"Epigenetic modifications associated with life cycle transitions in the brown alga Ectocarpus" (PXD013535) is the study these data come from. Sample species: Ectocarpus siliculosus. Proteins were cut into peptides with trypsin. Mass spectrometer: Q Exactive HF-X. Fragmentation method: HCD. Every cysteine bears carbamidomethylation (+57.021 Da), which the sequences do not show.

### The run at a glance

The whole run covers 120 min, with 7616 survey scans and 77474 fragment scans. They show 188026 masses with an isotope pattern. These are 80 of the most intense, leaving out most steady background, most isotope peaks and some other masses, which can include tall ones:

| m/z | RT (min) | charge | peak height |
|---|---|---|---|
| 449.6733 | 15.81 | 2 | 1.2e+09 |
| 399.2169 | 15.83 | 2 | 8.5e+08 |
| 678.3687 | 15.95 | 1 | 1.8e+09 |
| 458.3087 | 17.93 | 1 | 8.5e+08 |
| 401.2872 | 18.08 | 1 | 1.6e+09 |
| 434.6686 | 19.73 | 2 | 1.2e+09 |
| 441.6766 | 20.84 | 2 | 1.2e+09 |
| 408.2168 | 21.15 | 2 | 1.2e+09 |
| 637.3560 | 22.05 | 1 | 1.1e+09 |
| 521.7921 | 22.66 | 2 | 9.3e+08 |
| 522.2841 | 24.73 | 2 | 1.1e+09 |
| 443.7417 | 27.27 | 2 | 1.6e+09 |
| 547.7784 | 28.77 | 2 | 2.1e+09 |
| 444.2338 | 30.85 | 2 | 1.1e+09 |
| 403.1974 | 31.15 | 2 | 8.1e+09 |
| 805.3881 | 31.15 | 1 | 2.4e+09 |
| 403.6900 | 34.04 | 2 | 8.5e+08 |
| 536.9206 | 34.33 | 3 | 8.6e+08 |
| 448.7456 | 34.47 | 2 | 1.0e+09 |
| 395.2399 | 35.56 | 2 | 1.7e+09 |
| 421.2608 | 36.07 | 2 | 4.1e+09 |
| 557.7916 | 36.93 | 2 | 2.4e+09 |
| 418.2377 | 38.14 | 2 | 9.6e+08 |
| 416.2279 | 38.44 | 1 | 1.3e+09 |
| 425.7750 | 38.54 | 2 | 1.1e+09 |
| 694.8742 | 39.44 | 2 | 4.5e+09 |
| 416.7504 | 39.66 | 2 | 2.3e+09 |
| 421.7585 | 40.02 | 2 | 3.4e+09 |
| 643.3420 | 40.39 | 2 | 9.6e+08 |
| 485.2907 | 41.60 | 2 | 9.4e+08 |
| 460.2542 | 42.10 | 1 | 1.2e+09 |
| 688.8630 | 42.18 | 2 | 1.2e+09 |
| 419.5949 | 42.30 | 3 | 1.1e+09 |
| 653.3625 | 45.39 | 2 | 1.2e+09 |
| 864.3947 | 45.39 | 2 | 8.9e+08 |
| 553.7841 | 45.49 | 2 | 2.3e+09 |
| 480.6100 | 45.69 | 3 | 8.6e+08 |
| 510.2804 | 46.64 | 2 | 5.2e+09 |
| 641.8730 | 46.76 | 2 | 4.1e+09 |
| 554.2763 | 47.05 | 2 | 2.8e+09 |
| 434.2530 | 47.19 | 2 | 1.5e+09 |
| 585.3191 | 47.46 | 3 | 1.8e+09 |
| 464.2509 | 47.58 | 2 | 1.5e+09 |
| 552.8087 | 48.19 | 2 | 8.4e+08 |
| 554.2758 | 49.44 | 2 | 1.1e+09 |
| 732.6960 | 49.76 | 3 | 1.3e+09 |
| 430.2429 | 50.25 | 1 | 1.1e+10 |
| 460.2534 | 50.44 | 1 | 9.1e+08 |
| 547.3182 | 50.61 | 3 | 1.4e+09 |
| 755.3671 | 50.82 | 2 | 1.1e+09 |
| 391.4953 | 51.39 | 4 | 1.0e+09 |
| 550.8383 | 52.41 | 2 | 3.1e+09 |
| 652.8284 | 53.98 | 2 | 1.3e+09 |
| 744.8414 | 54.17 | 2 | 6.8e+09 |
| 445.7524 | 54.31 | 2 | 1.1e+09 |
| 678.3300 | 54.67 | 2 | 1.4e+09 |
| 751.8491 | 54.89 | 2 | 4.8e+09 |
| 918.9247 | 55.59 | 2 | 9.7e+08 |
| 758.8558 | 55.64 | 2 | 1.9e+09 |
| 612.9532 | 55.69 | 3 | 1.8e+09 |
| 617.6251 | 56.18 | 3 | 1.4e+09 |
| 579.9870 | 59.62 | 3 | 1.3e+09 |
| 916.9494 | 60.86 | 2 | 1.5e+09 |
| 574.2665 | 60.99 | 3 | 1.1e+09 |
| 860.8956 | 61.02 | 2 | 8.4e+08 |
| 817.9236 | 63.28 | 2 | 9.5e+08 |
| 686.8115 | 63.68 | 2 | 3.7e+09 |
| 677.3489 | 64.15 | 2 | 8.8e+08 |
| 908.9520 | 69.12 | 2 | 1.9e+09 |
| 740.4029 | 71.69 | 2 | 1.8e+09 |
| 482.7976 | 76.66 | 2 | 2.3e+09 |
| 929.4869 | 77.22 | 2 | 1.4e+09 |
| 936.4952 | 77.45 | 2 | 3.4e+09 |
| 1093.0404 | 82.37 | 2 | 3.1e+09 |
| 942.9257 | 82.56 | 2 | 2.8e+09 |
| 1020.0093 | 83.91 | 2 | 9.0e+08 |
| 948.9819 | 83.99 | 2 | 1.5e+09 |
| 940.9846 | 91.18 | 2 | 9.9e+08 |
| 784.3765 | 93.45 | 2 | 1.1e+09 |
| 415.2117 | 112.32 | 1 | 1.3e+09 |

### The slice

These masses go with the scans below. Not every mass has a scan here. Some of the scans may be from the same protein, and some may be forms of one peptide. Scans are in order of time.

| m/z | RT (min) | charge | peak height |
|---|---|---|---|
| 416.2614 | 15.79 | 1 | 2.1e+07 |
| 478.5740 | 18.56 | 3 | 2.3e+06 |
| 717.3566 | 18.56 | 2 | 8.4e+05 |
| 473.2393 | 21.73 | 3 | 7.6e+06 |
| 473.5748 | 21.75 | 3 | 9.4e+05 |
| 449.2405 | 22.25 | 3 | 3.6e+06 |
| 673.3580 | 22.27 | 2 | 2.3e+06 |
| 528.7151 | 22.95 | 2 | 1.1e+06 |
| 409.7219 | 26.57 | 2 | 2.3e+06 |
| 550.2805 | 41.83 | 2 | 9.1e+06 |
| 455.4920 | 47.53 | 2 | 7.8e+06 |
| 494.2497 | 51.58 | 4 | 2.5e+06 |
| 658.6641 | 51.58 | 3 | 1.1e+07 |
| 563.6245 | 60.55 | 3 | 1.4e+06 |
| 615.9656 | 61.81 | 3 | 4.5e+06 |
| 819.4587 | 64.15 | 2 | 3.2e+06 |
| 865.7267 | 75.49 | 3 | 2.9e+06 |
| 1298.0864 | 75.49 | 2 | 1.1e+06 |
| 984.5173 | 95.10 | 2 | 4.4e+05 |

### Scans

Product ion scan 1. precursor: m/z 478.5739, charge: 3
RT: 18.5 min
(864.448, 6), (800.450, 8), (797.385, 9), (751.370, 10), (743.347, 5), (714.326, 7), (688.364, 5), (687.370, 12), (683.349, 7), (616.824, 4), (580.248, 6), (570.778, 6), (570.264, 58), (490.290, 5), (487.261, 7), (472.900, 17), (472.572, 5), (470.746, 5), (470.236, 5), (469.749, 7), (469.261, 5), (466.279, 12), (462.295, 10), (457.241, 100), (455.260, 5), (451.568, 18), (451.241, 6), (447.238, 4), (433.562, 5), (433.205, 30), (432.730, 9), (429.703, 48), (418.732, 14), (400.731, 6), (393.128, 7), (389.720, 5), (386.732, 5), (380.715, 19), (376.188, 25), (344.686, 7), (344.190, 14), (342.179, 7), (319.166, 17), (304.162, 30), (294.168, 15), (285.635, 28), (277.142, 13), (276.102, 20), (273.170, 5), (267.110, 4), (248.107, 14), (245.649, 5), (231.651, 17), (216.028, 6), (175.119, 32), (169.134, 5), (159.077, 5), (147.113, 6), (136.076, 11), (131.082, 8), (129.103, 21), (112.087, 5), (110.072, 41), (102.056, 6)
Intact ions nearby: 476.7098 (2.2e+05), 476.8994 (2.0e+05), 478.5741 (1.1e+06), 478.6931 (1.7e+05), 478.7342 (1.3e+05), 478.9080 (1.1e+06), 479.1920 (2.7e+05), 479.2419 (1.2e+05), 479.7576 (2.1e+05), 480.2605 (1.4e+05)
Candidate: HRPVM[Oxidation]NLHEER (prob. 99%)
Identified fragments: y1 (175.119), y2 (304.162), y3 (433.205), y4 (570.264), y4++ (285.635), y5 (683.349), y5++ (342.179), y6 (797.385), y9++ (570.778), b2 (294.168), b4 (490.290), b4++ (245.649), b5++ (319.166), b6 (751.370), b6++ (376.188), b7 (864.448), b7++ (432.730), b2-NH3 (277.142), b6-CH4SO (687.370), b7-CH4SO (800.450), a4 (462.295), prec-CH4SO+++ (457.241), prec-H2O+++ (472.572), prec-NH3+++ (472.900), int. HE (267.110), Imm-E (102.056), Imm-H (110.072), Imm-R-NH3 (112.087)

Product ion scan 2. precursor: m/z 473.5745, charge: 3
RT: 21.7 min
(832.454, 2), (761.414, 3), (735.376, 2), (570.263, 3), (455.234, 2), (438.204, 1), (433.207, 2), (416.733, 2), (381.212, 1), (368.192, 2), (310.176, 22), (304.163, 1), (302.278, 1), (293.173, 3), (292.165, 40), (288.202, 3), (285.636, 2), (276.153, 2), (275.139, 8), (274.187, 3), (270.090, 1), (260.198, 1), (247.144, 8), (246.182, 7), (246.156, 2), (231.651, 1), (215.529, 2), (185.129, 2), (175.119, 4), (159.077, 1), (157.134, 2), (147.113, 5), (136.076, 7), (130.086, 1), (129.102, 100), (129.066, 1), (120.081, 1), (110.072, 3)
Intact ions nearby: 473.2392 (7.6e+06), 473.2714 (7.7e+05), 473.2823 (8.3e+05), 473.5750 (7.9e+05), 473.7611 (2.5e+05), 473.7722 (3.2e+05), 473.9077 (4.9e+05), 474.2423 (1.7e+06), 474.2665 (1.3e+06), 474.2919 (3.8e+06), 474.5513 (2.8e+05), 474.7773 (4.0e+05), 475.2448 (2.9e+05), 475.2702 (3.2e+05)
Candidate: HRPVMNLHEER via the M+1 peak (prob. 65%); something unlisted (prob. 35%)
Identified fragments: y1 (175.119), y2 (304.163), y3 (433.207), y4 (570.263), y4++ (285.636), b6 (735.376), b6++ (368.192), b2-H2O (276.153), Imm-H (110.072)

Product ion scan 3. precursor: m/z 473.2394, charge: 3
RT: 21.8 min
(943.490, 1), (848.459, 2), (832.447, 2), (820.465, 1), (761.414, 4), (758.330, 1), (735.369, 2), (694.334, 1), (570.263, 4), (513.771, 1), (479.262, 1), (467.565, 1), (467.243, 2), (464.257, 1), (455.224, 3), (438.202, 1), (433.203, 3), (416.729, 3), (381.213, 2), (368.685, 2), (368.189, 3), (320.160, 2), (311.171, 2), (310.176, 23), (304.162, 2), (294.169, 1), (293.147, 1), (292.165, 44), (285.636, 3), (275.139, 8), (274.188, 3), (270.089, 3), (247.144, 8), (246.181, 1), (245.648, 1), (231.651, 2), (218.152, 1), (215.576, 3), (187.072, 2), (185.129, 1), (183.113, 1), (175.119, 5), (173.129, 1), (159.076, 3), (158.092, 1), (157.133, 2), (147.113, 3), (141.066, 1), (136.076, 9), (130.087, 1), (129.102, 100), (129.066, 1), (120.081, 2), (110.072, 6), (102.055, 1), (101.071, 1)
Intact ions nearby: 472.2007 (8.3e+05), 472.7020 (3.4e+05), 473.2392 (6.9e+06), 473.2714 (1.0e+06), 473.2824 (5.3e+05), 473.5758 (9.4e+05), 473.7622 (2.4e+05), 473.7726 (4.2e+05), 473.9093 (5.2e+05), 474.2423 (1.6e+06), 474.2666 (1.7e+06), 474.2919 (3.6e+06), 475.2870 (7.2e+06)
Against scan 1, the neutral mass is about 16.00 Da lighter. The peaks in common include scan 1's b2, b4++, y1, y2, y3, y4 and y4++. Shifted by that mass, divided by the ion's charge: scan 1's b5++ to 311.171, b6 to 735.369, b6++ to 368.189, b7 to 848.459.
Candidate: HRPVMNLHEER (prob. 90%)
Identified fragments: y1 (175.119), y2 (304.162), y3 (433.203), y4 (570.263), y4++ (285.636), b2 (294.169), b4++ (245.648), b5++ (311.171), b6 (735.369), b6++ (368.189), b7 (848.459), y1-NH3 (158.092), a7 (820.465), prec-H2O+++ (467.243), prec-NH3+++ (467.565), Imm-E (102.055), Imm-H (110.072)

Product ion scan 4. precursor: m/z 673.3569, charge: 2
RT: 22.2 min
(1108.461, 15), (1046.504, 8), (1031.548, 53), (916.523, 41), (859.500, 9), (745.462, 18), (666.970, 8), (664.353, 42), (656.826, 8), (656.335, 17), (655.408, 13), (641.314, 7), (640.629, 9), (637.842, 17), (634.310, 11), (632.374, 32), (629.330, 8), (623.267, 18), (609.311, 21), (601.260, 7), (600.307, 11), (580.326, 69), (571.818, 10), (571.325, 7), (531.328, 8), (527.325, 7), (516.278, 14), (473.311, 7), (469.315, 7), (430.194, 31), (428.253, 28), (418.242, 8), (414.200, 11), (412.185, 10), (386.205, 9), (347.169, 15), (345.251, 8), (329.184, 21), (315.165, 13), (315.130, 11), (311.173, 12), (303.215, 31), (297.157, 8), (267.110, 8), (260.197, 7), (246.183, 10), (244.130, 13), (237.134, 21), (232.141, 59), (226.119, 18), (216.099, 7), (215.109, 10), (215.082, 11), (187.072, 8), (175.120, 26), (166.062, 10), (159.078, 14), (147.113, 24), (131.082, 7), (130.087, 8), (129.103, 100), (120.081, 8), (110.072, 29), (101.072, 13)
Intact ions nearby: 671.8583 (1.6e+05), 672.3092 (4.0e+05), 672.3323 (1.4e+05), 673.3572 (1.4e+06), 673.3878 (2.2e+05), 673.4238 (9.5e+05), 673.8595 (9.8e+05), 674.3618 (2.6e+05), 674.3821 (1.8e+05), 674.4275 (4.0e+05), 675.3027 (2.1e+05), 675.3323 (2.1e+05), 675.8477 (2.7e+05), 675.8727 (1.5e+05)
Candidate: ADKDGNLTLDRK (prob. 99%)
Identified fragments: y1 (147.113), y2 (303.215), y3 (418.242), y4 (531.328), y5 (632.374), y6 (745.462), y7 (859.500), y8 (916.523), y9 (1031.548), y9++ (516.278), y10++ (580.326), y11++ (637.842), b2 (187.072), b3 (315.165), b4 (430.194), b6 (601.260), b11++ (600.307), y1-H2O (129.103), y1-NH3 (130.087), y10-H2O++ (571.325), y10-NH3++ (571.818), y11-NH3++ (629.330), b3-H2O (297.157), b4-H2O (412.185), a2 (159.078), prec-H2O++ (664.353), int. DK (244.130), int. NLT-H2O (311.173), int. NLT (329.184), int. GNLT (386.205)

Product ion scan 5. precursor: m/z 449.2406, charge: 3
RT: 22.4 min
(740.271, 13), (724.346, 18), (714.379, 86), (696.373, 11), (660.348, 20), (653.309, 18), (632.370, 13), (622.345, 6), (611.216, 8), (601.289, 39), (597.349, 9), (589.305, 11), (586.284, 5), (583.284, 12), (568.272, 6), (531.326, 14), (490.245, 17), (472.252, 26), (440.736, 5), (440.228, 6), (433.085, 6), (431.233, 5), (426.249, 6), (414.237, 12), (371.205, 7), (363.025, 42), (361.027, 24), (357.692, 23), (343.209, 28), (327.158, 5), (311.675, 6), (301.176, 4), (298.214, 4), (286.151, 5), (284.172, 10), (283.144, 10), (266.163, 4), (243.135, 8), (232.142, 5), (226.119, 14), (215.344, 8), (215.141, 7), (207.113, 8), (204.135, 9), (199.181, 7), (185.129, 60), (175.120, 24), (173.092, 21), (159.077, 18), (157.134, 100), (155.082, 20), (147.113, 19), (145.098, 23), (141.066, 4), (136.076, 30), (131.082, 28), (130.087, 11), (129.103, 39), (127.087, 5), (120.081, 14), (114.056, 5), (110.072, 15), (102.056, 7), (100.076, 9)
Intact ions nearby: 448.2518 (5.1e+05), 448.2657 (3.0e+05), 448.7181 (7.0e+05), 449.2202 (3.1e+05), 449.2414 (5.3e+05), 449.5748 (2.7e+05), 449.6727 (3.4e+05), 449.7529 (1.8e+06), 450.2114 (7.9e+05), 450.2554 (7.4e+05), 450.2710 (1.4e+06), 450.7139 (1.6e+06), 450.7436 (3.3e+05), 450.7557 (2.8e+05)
Same neutral mass as scan 4, in a different charge state and at about the same time. The peaks in common include that scan's y1, y4 and y5.
Candidate: ADKDGNLTLDRK (prob. 90%)
Identified fragments: y1 (147.113), y4 (531.326), y4++ (266.163), y5 (632.370), y1-H2O (129.103), y1-NH3 (130.087), a2 (159.077)

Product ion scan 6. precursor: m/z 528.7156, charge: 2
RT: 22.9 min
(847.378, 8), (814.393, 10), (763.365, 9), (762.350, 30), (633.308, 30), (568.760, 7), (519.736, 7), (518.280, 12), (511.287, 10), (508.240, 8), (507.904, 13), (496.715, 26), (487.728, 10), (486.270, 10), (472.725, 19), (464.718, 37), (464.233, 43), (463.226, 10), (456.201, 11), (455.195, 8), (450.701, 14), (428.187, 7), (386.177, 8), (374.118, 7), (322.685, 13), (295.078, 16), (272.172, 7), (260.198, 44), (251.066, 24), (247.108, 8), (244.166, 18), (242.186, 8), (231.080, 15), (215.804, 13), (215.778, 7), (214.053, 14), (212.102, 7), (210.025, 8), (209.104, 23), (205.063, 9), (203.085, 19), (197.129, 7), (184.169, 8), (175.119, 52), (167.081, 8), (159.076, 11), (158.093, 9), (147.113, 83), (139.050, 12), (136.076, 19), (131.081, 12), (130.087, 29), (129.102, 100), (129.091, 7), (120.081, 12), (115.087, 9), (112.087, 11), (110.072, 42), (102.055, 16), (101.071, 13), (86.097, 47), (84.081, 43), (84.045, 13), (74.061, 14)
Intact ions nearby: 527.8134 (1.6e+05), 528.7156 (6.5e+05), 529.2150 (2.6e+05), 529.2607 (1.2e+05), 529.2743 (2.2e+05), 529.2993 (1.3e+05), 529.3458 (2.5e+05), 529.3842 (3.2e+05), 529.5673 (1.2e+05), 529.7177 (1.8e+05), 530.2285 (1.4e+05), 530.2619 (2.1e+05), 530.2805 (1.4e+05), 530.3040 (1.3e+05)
Candidate: M[Oxidation]M[Oxidation]EDEELK (prob. 99%)
Identified fragments: y1 (147.113), y2 (260.198), y4 (518.280), y5 (633.308), y6 (762.350), y7++ (455.195), b2 (295.078), y1-H2O (129.102), y1-NH3 (130.087), y2-H2O (242.186), b2-CH4SO (231.080), prec-CH4SO++ (496.715), int. EDE (374.118), Imm-E-H2O (84.045), Imm-K-NH3 (84.081), Imm-L/I (86.097), Imm-E (102.055)

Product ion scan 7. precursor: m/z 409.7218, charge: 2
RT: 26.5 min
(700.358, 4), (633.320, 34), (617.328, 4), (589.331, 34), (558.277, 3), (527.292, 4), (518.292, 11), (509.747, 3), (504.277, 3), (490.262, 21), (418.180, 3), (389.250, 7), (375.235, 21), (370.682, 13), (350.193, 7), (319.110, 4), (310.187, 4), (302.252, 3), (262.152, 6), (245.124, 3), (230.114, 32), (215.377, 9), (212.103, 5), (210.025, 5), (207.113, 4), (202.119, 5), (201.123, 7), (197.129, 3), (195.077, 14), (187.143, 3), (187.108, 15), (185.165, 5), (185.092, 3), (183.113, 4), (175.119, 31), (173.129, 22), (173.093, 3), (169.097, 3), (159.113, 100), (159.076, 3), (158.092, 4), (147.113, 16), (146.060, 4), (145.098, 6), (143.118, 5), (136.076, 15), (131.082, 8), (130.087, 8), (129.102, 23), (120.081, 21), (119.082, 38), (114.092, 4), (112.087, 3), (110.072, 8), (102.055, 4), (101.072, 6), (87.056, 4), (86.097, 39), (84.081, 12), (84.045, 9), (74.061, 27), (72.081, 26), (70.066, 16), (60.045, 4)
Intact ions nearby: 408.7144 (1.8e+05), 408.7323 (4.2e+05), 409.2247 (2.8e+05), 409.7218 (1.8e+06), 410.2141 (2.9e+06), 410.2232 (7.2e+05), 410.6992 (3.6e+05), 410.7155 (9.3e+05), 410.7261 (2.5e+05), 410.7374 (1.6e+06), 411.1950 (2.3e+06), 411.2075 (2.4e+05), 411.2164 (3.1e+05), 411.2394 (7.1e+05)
Candidate: TQVDLSR (prob. 90%)
Identified fragments: y1 (175.119), y2 (262.152), y3 (375.235), y4 (490.262), y5 (589.331), b2 (230.114), y1-NH3 (158.092), y2-NH3 (245.124), y6-NH3 (700.358), y6-H2O++ (350.193), b2-H2O (212.103), a1 (74.061), a2 (202.119), Imm-S (60.045), Imm-V (72.081), Imm-Q-NH3 (84.045), Imm-L/I (86.097), Imm-Q (101.072), Imm-R-NH3 (112.087)

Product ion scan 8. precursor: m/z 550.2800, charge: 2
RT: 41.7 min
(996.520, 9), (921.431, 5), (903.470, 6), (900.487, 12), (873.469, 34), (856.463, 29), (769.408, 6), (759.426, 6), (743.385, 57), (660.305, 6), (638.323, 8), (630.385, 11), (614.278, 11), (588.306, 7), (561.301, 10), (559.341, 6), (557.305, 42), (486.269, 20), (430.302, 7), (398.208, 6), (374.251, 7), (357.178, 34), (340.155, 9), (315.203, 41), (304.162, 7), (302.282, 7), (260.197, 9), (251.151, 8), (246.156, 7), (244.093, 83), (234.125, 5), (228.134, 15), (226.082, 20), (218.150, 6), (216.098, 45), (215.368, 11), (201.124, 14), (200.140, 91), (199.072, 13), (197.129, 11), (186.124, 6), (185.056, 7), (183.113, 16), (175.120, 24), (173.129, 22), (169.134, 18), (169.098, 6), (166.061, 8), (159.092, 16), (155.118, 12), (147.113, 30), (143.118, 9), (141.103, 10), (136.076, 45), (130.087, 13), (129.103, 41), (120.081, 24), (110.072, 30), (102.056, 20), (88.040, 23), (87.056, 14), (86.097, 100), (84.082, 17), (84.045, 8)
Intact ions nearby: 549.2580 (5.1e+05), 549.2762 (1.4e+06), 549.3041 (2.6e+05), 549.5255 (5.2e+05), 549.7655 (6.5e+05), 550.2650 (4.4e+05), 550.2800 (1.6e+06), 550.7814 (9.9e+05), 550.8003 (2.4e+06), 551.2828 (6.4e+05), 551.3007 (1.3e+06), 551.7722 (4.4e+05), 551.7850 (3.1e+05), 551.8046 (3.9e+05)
Candidate: NELWAGNPAK (prob. 99%)
Identified fragments: y1 (147.113), y2 (218.150), y3 (315.203), y5 (486.269), y6 (557.305), y7 (743.385), y8 (856.463), b2 (244.093), b3 (357.178), y1-H2O (129.103), y1-NH3 (130.087), y2-H2O (200.140), y2-NH3 (201.124), b2-H2O (226.082), b3-NH3 (340.155), a1 (87.056), a2 (216.098), int. PA-CO (141.103), int. PA (169.098), Imm-E-H2O (84.045), Imm-K-NH3 (84.082), Imm-L/I (86.097), Imm-E (102.056), Imm-W (159.092)

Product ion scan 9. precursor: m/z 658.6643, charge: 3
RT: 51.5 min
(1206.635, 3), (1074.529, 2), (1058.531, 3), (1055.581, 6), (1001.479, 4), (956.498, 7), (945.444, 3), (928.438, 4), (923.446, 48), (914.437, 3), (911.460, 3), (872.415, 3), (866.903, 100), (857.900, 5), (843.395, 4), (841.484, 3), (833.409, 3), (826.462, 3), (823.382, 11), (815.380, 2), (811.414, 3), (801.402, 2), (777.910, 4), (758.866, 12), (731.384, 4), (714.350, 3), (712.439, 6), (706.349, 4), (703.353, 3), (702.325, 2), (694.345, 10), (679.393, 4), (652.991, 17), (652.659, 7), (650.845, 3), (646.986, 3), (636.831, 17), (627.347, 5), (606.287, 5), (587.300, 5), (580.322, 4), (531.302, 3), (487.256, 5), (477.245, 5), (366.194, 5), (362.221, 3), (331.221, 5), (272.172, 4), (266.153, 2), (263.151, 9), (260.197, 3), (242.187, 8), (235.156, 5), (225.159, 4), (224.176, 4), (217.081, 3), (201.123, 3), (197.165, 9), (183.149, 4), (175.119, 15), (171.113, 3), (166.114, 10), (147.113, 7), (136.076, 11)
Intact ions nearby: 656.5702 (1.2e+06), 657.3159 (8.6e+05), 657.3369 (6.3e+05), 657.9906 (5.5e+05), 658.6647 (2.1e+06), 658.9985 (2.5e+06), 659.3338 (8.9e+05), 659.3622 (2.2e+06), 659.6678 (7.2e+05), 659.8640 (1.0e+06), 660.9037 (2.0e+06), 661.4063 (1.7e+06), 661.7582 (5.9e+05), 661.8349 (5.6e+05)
Candidate: KLSEEDVAEIEAEAERR (prob. 99%)
Identified fragments: y1 (175.119), y2 (331.221), y2++ (166.114), y4 (531.302), y4++ (266.153), y6 (731.384), y6++ (366.194), y8++ (487.256), y11++ (636.831), y12++ (694.345), y13++ (758.866), y14++ (823.382), y15++ (866.903), y16++ (923.446), b2 (242.187), b5 (587.300), b6 (702.325), b7 (801.402), b9 (1001.479), y6-NH3 (714.350), y7-NH3 (843.395), y15-H2O++ (857.900), y16-H2O++ (914.437), b2-H2O (224.176), b2-NH3 (225.159), prec-H2O+++ (652.659), prec-NH3+++ (652.991), int. VA (171.113), int. LS (201.123), int. SE (217.081)

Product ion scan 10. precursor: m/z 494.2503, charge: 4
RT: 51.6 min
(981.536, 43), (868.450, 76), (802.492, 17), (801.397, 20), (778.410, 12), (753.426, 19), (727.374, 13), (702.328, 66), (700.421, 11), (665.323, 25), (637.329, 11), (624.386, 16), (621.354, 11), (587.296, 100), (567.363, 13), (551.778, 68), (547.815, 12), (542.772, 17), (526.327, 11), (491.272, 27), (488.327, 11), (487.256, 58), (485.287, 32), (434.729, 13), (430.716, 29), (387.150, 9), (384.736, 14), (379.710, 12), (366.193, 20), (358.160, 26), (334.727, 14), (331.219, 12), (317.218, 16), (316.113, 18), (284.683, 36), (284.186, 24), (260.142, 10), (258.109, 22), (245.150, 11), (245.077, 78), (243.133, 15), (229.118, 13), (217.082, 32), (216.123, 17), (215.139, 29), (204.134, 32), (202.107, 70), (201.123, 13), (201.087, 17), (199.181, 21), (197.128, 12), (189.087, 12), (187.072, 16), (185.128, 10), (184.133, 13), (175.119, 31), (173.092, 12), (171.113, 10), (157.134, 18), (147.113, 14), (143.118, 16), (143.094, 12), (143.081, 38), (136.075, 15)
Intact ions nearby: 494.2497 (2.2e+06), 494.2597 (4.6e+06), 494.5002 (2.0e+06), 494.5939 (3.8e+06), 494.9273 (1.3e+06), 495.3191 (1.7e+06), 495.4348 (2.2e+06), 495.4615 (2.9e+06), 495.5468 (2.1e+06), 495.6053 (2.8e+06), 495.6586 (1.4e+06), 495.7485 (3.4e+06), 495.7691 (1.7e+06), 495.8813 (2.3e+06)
The same neutral mass as scan 9, in a different charge state and at about the same time. Shared peaks include scan 9's b5, b6, b7, y1, y2, y6++ and y8++.
Candidate: KLSEEDVAEIEAEAERR (prob. 99%)
Identified fragments: y1 (175.119), y2 (331.219), y6++ (366.193), y7++ (430.716), y8++ (487.256), y9++ (551.778), b5 (587.296), b6 (702.328), b7 (801.397), y9-H2O++ (542.772)
Probable co-eluting peptide: AADEIIDEGHIIGK, charge 3, m/z 494.26; its peaks: b2 (143.081), y1 (147.113), y2 (204.134), b3 (258.109), y3 (317.218), b4 (387.150), y5 (567.363), y6 (624.386), y7 (753.426), y8 (868.450), y9 (981.536)

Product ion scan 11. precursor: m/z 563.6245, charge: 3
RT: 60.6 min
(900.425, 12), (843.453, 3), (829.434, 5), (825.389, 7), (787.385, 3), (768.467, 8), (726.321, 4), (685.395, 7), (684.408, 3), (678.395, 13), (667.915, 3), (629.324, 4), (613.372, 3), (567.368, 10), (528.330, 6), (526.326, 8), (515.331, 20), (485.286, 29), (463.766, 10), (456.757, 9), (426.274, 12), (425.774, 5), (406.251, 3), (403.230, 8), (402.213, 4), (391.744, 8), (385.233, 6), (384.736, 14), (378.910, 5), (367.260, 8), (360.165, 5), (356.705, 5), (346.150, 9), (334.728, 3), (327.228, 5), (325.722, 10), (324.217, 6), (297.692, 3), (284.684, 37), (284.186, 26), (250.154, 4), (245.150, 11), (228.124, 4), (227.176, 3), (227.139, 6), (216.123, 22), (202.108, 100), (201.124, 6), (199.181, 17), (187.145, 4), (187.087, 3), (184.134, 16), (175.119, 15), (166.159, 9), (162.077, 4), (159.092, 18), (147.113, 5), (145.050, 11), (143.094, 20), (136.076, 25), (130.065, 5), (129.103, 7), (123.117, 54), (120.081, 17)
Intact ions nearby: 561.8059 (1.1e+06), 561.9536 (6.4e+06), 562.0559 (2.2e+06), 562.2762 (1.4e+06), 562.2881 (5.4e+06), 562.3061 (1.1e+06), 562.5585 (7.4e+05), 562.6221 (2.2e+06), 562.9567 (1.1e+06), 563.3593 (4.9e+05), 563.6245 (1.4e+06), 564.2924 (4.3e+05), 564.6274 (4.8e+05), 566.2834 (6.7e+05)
Candidate: IIDHSCVWYGAVIR (prob. 90%)
Identified fragments: y1 (175.119), y5 (515.331), y6 (678.395), b2 (227.176), b6 (726.321), b7 (825.389), a2 (199.181), Imm-Y (136.076), Imm-W (159.092)

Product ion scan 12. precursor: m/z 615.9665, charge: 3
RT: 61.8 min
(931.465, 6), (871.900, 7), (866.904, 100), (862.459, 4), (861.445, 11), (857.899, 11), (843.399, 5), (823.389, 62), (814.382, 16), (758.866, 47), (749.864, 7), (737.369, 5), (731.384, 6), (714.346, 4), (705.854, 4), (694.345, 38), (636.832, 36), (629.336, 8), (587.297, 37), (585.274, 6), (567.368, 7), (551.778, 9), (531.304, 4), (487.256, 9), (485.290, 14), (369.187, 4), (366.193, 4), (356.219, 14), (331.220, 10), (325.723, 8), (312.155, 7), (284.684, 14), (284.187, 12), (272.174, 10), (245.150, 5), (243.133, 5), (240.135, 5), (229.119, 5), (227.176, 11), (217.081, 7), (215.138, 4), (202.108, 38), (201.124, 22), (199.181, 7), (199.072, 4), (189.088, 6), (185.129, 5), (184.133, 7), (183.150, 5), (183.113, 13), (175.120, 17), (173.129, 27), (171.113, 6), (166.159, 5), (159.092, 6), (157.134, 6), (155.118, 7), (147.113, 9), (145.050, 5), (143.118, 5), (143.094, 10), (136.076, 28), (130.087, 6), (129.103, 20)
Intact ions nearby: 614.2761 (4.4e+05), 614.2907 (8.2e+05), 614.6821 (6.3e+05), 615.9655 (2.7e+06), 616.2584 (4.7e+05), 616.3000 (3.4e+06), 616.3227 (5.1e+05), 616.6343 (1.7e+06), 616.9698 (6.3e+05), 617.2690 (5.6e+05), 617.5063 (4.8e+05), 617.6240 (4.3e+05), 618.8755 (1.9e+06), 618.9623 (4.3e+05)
Compared with scan 9, the neutral mass is about 128.09 Da lighter. Recurring here: that scan's y6, y6++, y8++, y11++, y12++, y13++, y14++ and y15++.
Candidate: LSEEDVAEIEAEAERR (prob. 99%)
Identified fragments: y1 (175.120), y2 (331.220), y4 (531.304), y6 (731.384), y6++ (366.193), y8++ (487.256), y9++ (551.778), y10++ (587.297), y11++ (636.832), y12++ (694.345), y13++ (758.866), y14++ (823.389), y15++ (866.904), b2 (201.124), y7-NH3 (843.399), y13-H2O++ (749.864), y14-H2O++ (814.382), y15-H2O++ (857.899), b2-H2O (183.113), b3-H2O (312.155), a2 (173.129), int. VA-CO (143.118), int. VA (171.113), int. SE-CO (189.088), int. SE-H2O (199.072), int. EI-CO (215.138), int. SE (217.081), int. EI (243.133)

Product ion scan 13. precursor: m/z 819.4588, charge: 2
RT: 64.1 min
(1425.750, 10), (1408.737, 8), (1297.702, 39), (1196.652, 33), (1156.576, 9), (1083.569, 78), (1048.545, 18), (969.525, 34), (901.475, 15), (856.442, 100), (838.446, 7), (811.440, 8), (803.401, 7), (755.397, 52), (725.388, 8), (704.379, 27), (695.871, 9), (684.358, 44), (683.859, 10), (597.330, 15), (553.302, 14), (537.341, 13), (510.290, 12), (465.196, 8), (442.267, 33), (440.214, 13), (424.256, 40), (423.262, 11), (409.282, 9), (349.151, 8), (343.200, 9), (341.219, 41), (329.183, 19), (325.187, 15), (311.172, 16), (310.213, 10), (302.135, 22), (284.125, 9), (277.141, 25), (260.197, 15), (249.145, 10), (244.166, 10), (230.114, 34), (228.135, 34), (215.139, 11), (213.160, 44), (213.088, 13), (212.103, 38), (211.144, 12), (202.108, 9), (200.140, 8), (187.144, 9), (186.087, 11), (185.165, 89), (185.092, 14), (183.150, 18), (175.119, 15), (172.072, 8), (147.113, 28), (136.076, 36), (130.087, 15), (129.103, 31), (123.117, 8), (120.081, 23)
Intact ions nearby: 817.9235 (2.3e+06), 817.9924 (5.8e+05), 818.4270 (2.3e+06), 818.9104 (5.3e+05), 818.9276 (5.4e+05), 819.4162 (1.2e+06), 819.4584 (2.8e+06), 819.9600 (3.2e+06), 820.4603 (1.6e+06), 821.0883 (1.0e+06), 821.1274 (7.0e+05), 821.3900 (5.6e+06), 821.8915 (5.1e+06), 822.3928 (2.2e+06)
Candidate: LVQTLNITASSSYIK (prob. 99%)
Identified fragments: y1 (147.113), y2 (260.197), y3 (423.262), y4 (510.290), y5 (597.330), y6 (684.358), y7 (755.397), y8 (856.442), y9 (969.525), y10 (1083.569), y11 (1196.652), y12 (1297.702), y13 (1425.750), b2 (213.160), b3 (341.219), b4 (442.267), y1-H2O (129.103), y1-NH3 (130.087), y13-NH3 (1408.737), y13-H2O++ (704.379), b4-H2O (424.256), b5-H2O (537.341), a2 (185.165), int. TL-CO (187.144), int. VQ-CO (200.140), int. QT-H2O (212.103), int. TL (215.139), int. VQ (228.135), int. QT (230.114), int. VQT-H2O (311.172), int. QTL-H2O (325.187), int. VQT (329.183), int. QTL (343.200), Imm-Y (136.076)

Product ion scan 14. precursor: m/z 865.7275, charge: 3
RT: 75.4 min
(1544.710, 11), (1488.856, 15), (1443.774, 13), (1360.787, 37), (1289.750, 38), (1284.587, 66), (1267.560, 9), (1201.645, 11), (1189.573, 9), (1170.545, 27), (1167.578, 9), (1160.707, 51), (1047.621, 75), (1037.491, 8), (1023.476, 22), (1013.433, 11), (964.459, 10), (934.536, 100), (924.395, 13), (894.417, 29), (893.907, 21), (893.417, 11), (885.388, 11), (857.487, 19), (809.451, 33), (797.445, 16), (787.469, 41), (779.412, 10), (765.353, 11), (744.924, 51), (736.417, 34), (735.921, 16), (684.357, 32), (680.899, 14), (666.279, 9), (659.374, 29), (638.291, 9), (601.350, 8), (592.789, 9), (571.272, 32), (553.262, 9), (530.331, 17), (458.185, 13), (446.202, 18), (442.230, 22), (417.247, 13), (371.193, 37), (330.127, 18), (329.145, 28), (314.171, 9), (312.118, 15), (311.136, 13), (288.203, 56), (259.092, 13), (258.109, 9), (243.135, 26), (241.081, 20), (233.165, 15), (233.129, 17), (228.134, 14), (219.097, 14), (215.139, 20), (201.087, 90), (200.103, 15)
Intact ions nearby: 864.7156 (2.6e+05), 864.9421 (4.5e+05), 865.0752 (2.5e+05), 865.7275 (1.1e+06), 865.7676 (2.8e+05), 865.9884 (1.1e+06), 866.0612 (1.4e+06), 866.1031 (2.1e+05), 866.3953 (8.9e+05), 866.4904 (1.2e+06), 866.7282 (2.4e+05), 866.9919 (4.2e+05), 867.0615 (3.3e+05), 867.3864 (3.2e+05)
Candidate: SALGELHADEFNPYGQGYVQAEEA (prob. 90%)
Identified fragments: y2 (219.097), b8 (779.412), b10 (1023.476), b11 (1170.545), b12 (1284.587), b14 (1544.710), b17++ (893.907), y2-H2O (201.087), y3-H2O (330.127), b12-NH3 (1267.560), b17-NH3++ (885.388), int. QAE-H2O (311.136), int. QAE (329.145), int. ALGE (371.193), int. PYGQ (446.202)

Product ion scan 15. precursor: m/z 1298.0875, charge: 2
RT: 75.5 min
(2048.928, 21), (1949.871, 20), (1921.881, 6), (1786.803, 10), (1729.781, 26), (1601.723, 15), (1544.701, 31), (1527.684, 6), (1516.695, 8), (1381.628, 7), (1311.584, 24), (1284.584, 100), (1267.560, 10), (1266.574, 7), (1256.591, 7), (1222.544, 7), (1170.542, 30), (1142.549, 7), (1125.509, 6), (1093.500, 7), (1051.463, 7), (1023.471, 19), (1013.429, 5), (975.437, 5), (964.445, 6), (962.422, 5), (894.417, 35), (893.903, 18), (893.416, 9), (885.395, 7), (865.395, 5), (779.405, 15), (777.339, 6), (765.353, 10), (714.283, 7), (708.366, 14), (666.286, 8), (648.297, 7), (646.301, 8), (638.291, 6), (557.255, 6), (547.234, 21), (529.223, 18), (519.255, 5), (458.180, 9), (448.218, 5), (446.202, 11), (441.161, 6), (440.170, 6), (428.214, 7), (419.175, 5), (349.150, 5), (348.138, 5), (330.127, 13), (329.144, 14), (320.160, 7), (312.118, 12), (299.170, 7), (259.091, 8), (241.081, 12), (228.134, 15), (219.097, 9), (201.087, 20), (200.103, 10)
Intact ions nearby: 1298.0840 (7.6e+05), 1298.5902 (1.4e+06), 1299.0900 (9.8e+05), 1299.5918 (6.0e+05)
The same neutral mass as scan 14, at another charge and at about the same time. Shared peaks include scan 14's b8, b10, b11, b12, b14, b17++ and y2.
Candidate: SALGELHADEFNPYGQGYVQAEEA (prob. 99%)
Identified fragments: y2 (219.097), y3 (348.138), y4 (419.175), y5 (547.234), y6 (646.301), y10 (1051.463), y12 (1311.584), b7 (708.366), b8 (779.405), b10 (1023.471), b11 (1170.542), b12 (1284.584), b13 (1381.628), b14 (1544.701), b15 (1601.723), b16 (1729.781), b16++ (865.395), b17 (1786.803), b17++ (893.903), b18 (1949.871), b18++ (975.437), b19 (2048.928), y2-H2O (201.087), y3-H2O (330.127), y5-H2O (529.223), b12-H2O (1266.574), b12-NH3 (1267.560), b14-NH3 (1527.684), b17-NH3++ (885.395), a11 (1142.549), a12 (1256.591), a14 (1516.695), int. QA (200.103), int. VQ (228.134), int. EE-H2O (241.081), int. EE (259.091), int. VQA (299.170), int. GYV (320.160), int. QAE (329.144), int. YGQ (349.150), int. VQAE (428.214), int. PYGQ (446.202), int. QGYV (448.218), int. PYGQGY (666.286)

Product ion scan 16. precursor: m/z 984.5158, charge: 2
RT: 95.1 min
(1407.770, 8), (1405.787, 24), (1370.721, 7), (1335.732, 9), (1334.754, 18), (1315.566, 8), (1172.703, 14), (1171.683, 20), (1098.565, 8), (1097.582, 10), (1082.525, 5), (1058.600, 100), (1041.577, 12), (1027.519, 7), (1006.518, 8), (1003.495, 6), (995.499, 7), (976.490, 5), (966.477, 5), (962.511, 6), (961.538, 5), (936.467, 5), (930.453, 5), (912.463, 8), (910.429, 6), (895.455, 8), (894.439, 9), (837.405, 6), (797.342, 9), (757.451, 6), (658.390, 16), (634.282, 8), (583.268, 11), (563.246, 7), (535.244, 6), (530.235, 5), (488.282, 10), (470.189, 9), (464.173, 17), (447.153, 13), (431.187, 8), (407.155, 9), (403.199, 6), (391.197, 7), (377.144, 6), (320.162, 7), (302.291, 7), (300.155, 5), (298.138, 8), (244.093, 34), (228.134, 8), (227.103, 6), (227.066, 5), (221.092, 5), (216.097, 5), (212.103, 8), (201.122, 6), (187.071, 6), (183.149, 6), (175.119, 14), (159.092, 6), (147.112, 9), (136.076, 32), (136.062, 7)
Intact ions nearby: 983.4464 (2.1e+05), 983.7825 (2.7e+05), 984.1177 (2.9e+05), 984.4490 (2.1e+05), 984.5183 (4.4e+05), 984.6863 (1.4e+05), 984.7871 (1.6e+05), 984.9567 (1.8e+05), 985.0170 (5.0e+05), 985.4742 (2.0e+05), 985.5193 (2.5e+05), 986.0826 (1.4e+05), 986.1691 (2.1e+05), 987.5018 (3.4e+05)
Candidate: DQYGVAYLPGFVGLNNLK (prob. 99%)
Identified fragments: y1 (147.112), y4 (488.282), y6 (658.390), y7 (757.451), y9 (961.538), y10 (1058.600), y11 (1171.683), y12 (1334.754), y13 (1405.787), b2 (244.093), b3 (407.155), b4 (464.173), b5 (563.246), b6 (634.282), b7 (797.342), b8 (910.429), y10-NH3 (1041.577), b2-NH3 (227.066), b4-NH3 (447.153), a2 (216.097), int. YG (221.092), int. LN (228.134), int. YGV (320.162), int. YGVA (391.197), Imm-Y (136.076)

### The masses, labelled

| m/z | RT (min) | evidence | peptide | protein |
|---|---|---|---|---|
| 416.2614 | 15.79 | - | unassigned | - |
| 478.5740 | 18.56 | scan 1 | HRPVM[Oxidation]NLHEER | Carbonic anhydrase (D7FJ29) |
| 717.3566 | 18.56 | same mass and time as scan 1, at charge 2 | HRPVM[Oxidation]NLHEER | Carbonic anhydrase (D7FJ29) |
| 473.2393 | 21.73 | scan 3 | HRPVMNLHEER | Carbonic anhydrase (D7FJ29) |
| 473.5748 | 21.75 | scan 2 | HRPVMNLHEER via the M+1 peak (uncertain) | Carbonic anhydrase (D7FJ29), if the peptide is right |
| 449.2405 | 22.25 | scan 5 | ADKDGNLTLDRK | Phosphoinositide phospholipase C (D8LB03) |
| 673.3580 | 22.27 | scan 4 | ADKDGNLTLDRK | Phosphoinositide phospholipase C (D8LB03) |
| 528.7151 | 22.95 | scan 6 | M[Oxidation]M[Oxidation]EDEELK | Phosphoinositide phospholipase C (D8LB03) |
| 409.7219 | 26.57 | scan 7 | TQVDLSR | Phosphoinositide phospholipase C (D8LB03) |
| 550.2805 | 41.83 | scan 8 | NELWAGNPAK | Carbonic anhydrase (D7FJ29) |
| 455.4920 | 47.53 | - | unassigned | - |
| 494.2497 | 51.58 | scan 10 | KLSEEDVAEIEAEAERR | Carbonic anhydrase (D7FJ29) |
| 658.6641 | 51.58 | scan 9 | KLSEEDVAEIEAEAERR | Carbonic anhydrase (D7FJ29) |
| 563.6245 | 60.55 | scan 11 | IIDHSCVWYGAVIR | Carbonic anhydrase (D7FJ29) |
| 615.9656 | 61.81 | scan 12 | LSEEDVAEIEAEAERR | Carbonic anhydrase (D7FJ29) |
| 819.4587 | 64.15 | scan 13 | LVQTLNITASSSYIK | Phosphoinositide phospholipase C (D8LB03) |
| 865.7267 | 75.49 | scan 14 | SALGELHADEFNPYGQGYVQAEEA | Carbonic anhydrase (D7FJ29) |
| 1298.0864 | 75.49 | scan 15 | SALGELHADEFNPYGQGYVQAEEA | Carbonic anhydrase (D7FJ29) |
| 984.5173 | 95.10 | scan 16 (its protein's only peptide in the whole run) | DQYGVAYLPGFVGLNNLK | Uncharacterized protein (D8LCL6) (rests on one peptide) |

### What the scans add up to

- Scans 1, 3, 8, 9, 10, 11, 12, 14 and 15: 6 peptides of Carbonic anhydrase (Esi_0125_0083, D7FJ29). These scans cover residues 18-28, 49-62, 154-163 and 167-207 of its 207 residues. Scan 2 may belong here too.
- Scans 4, 5, 6, 7 and 13: 4 peptides of Phosphoinositide phospholipase C (Esi_0000_0131, D8LB03). These scans cover residues 56-62, 130-137, 146-157 and 162-176 of its 664 residues.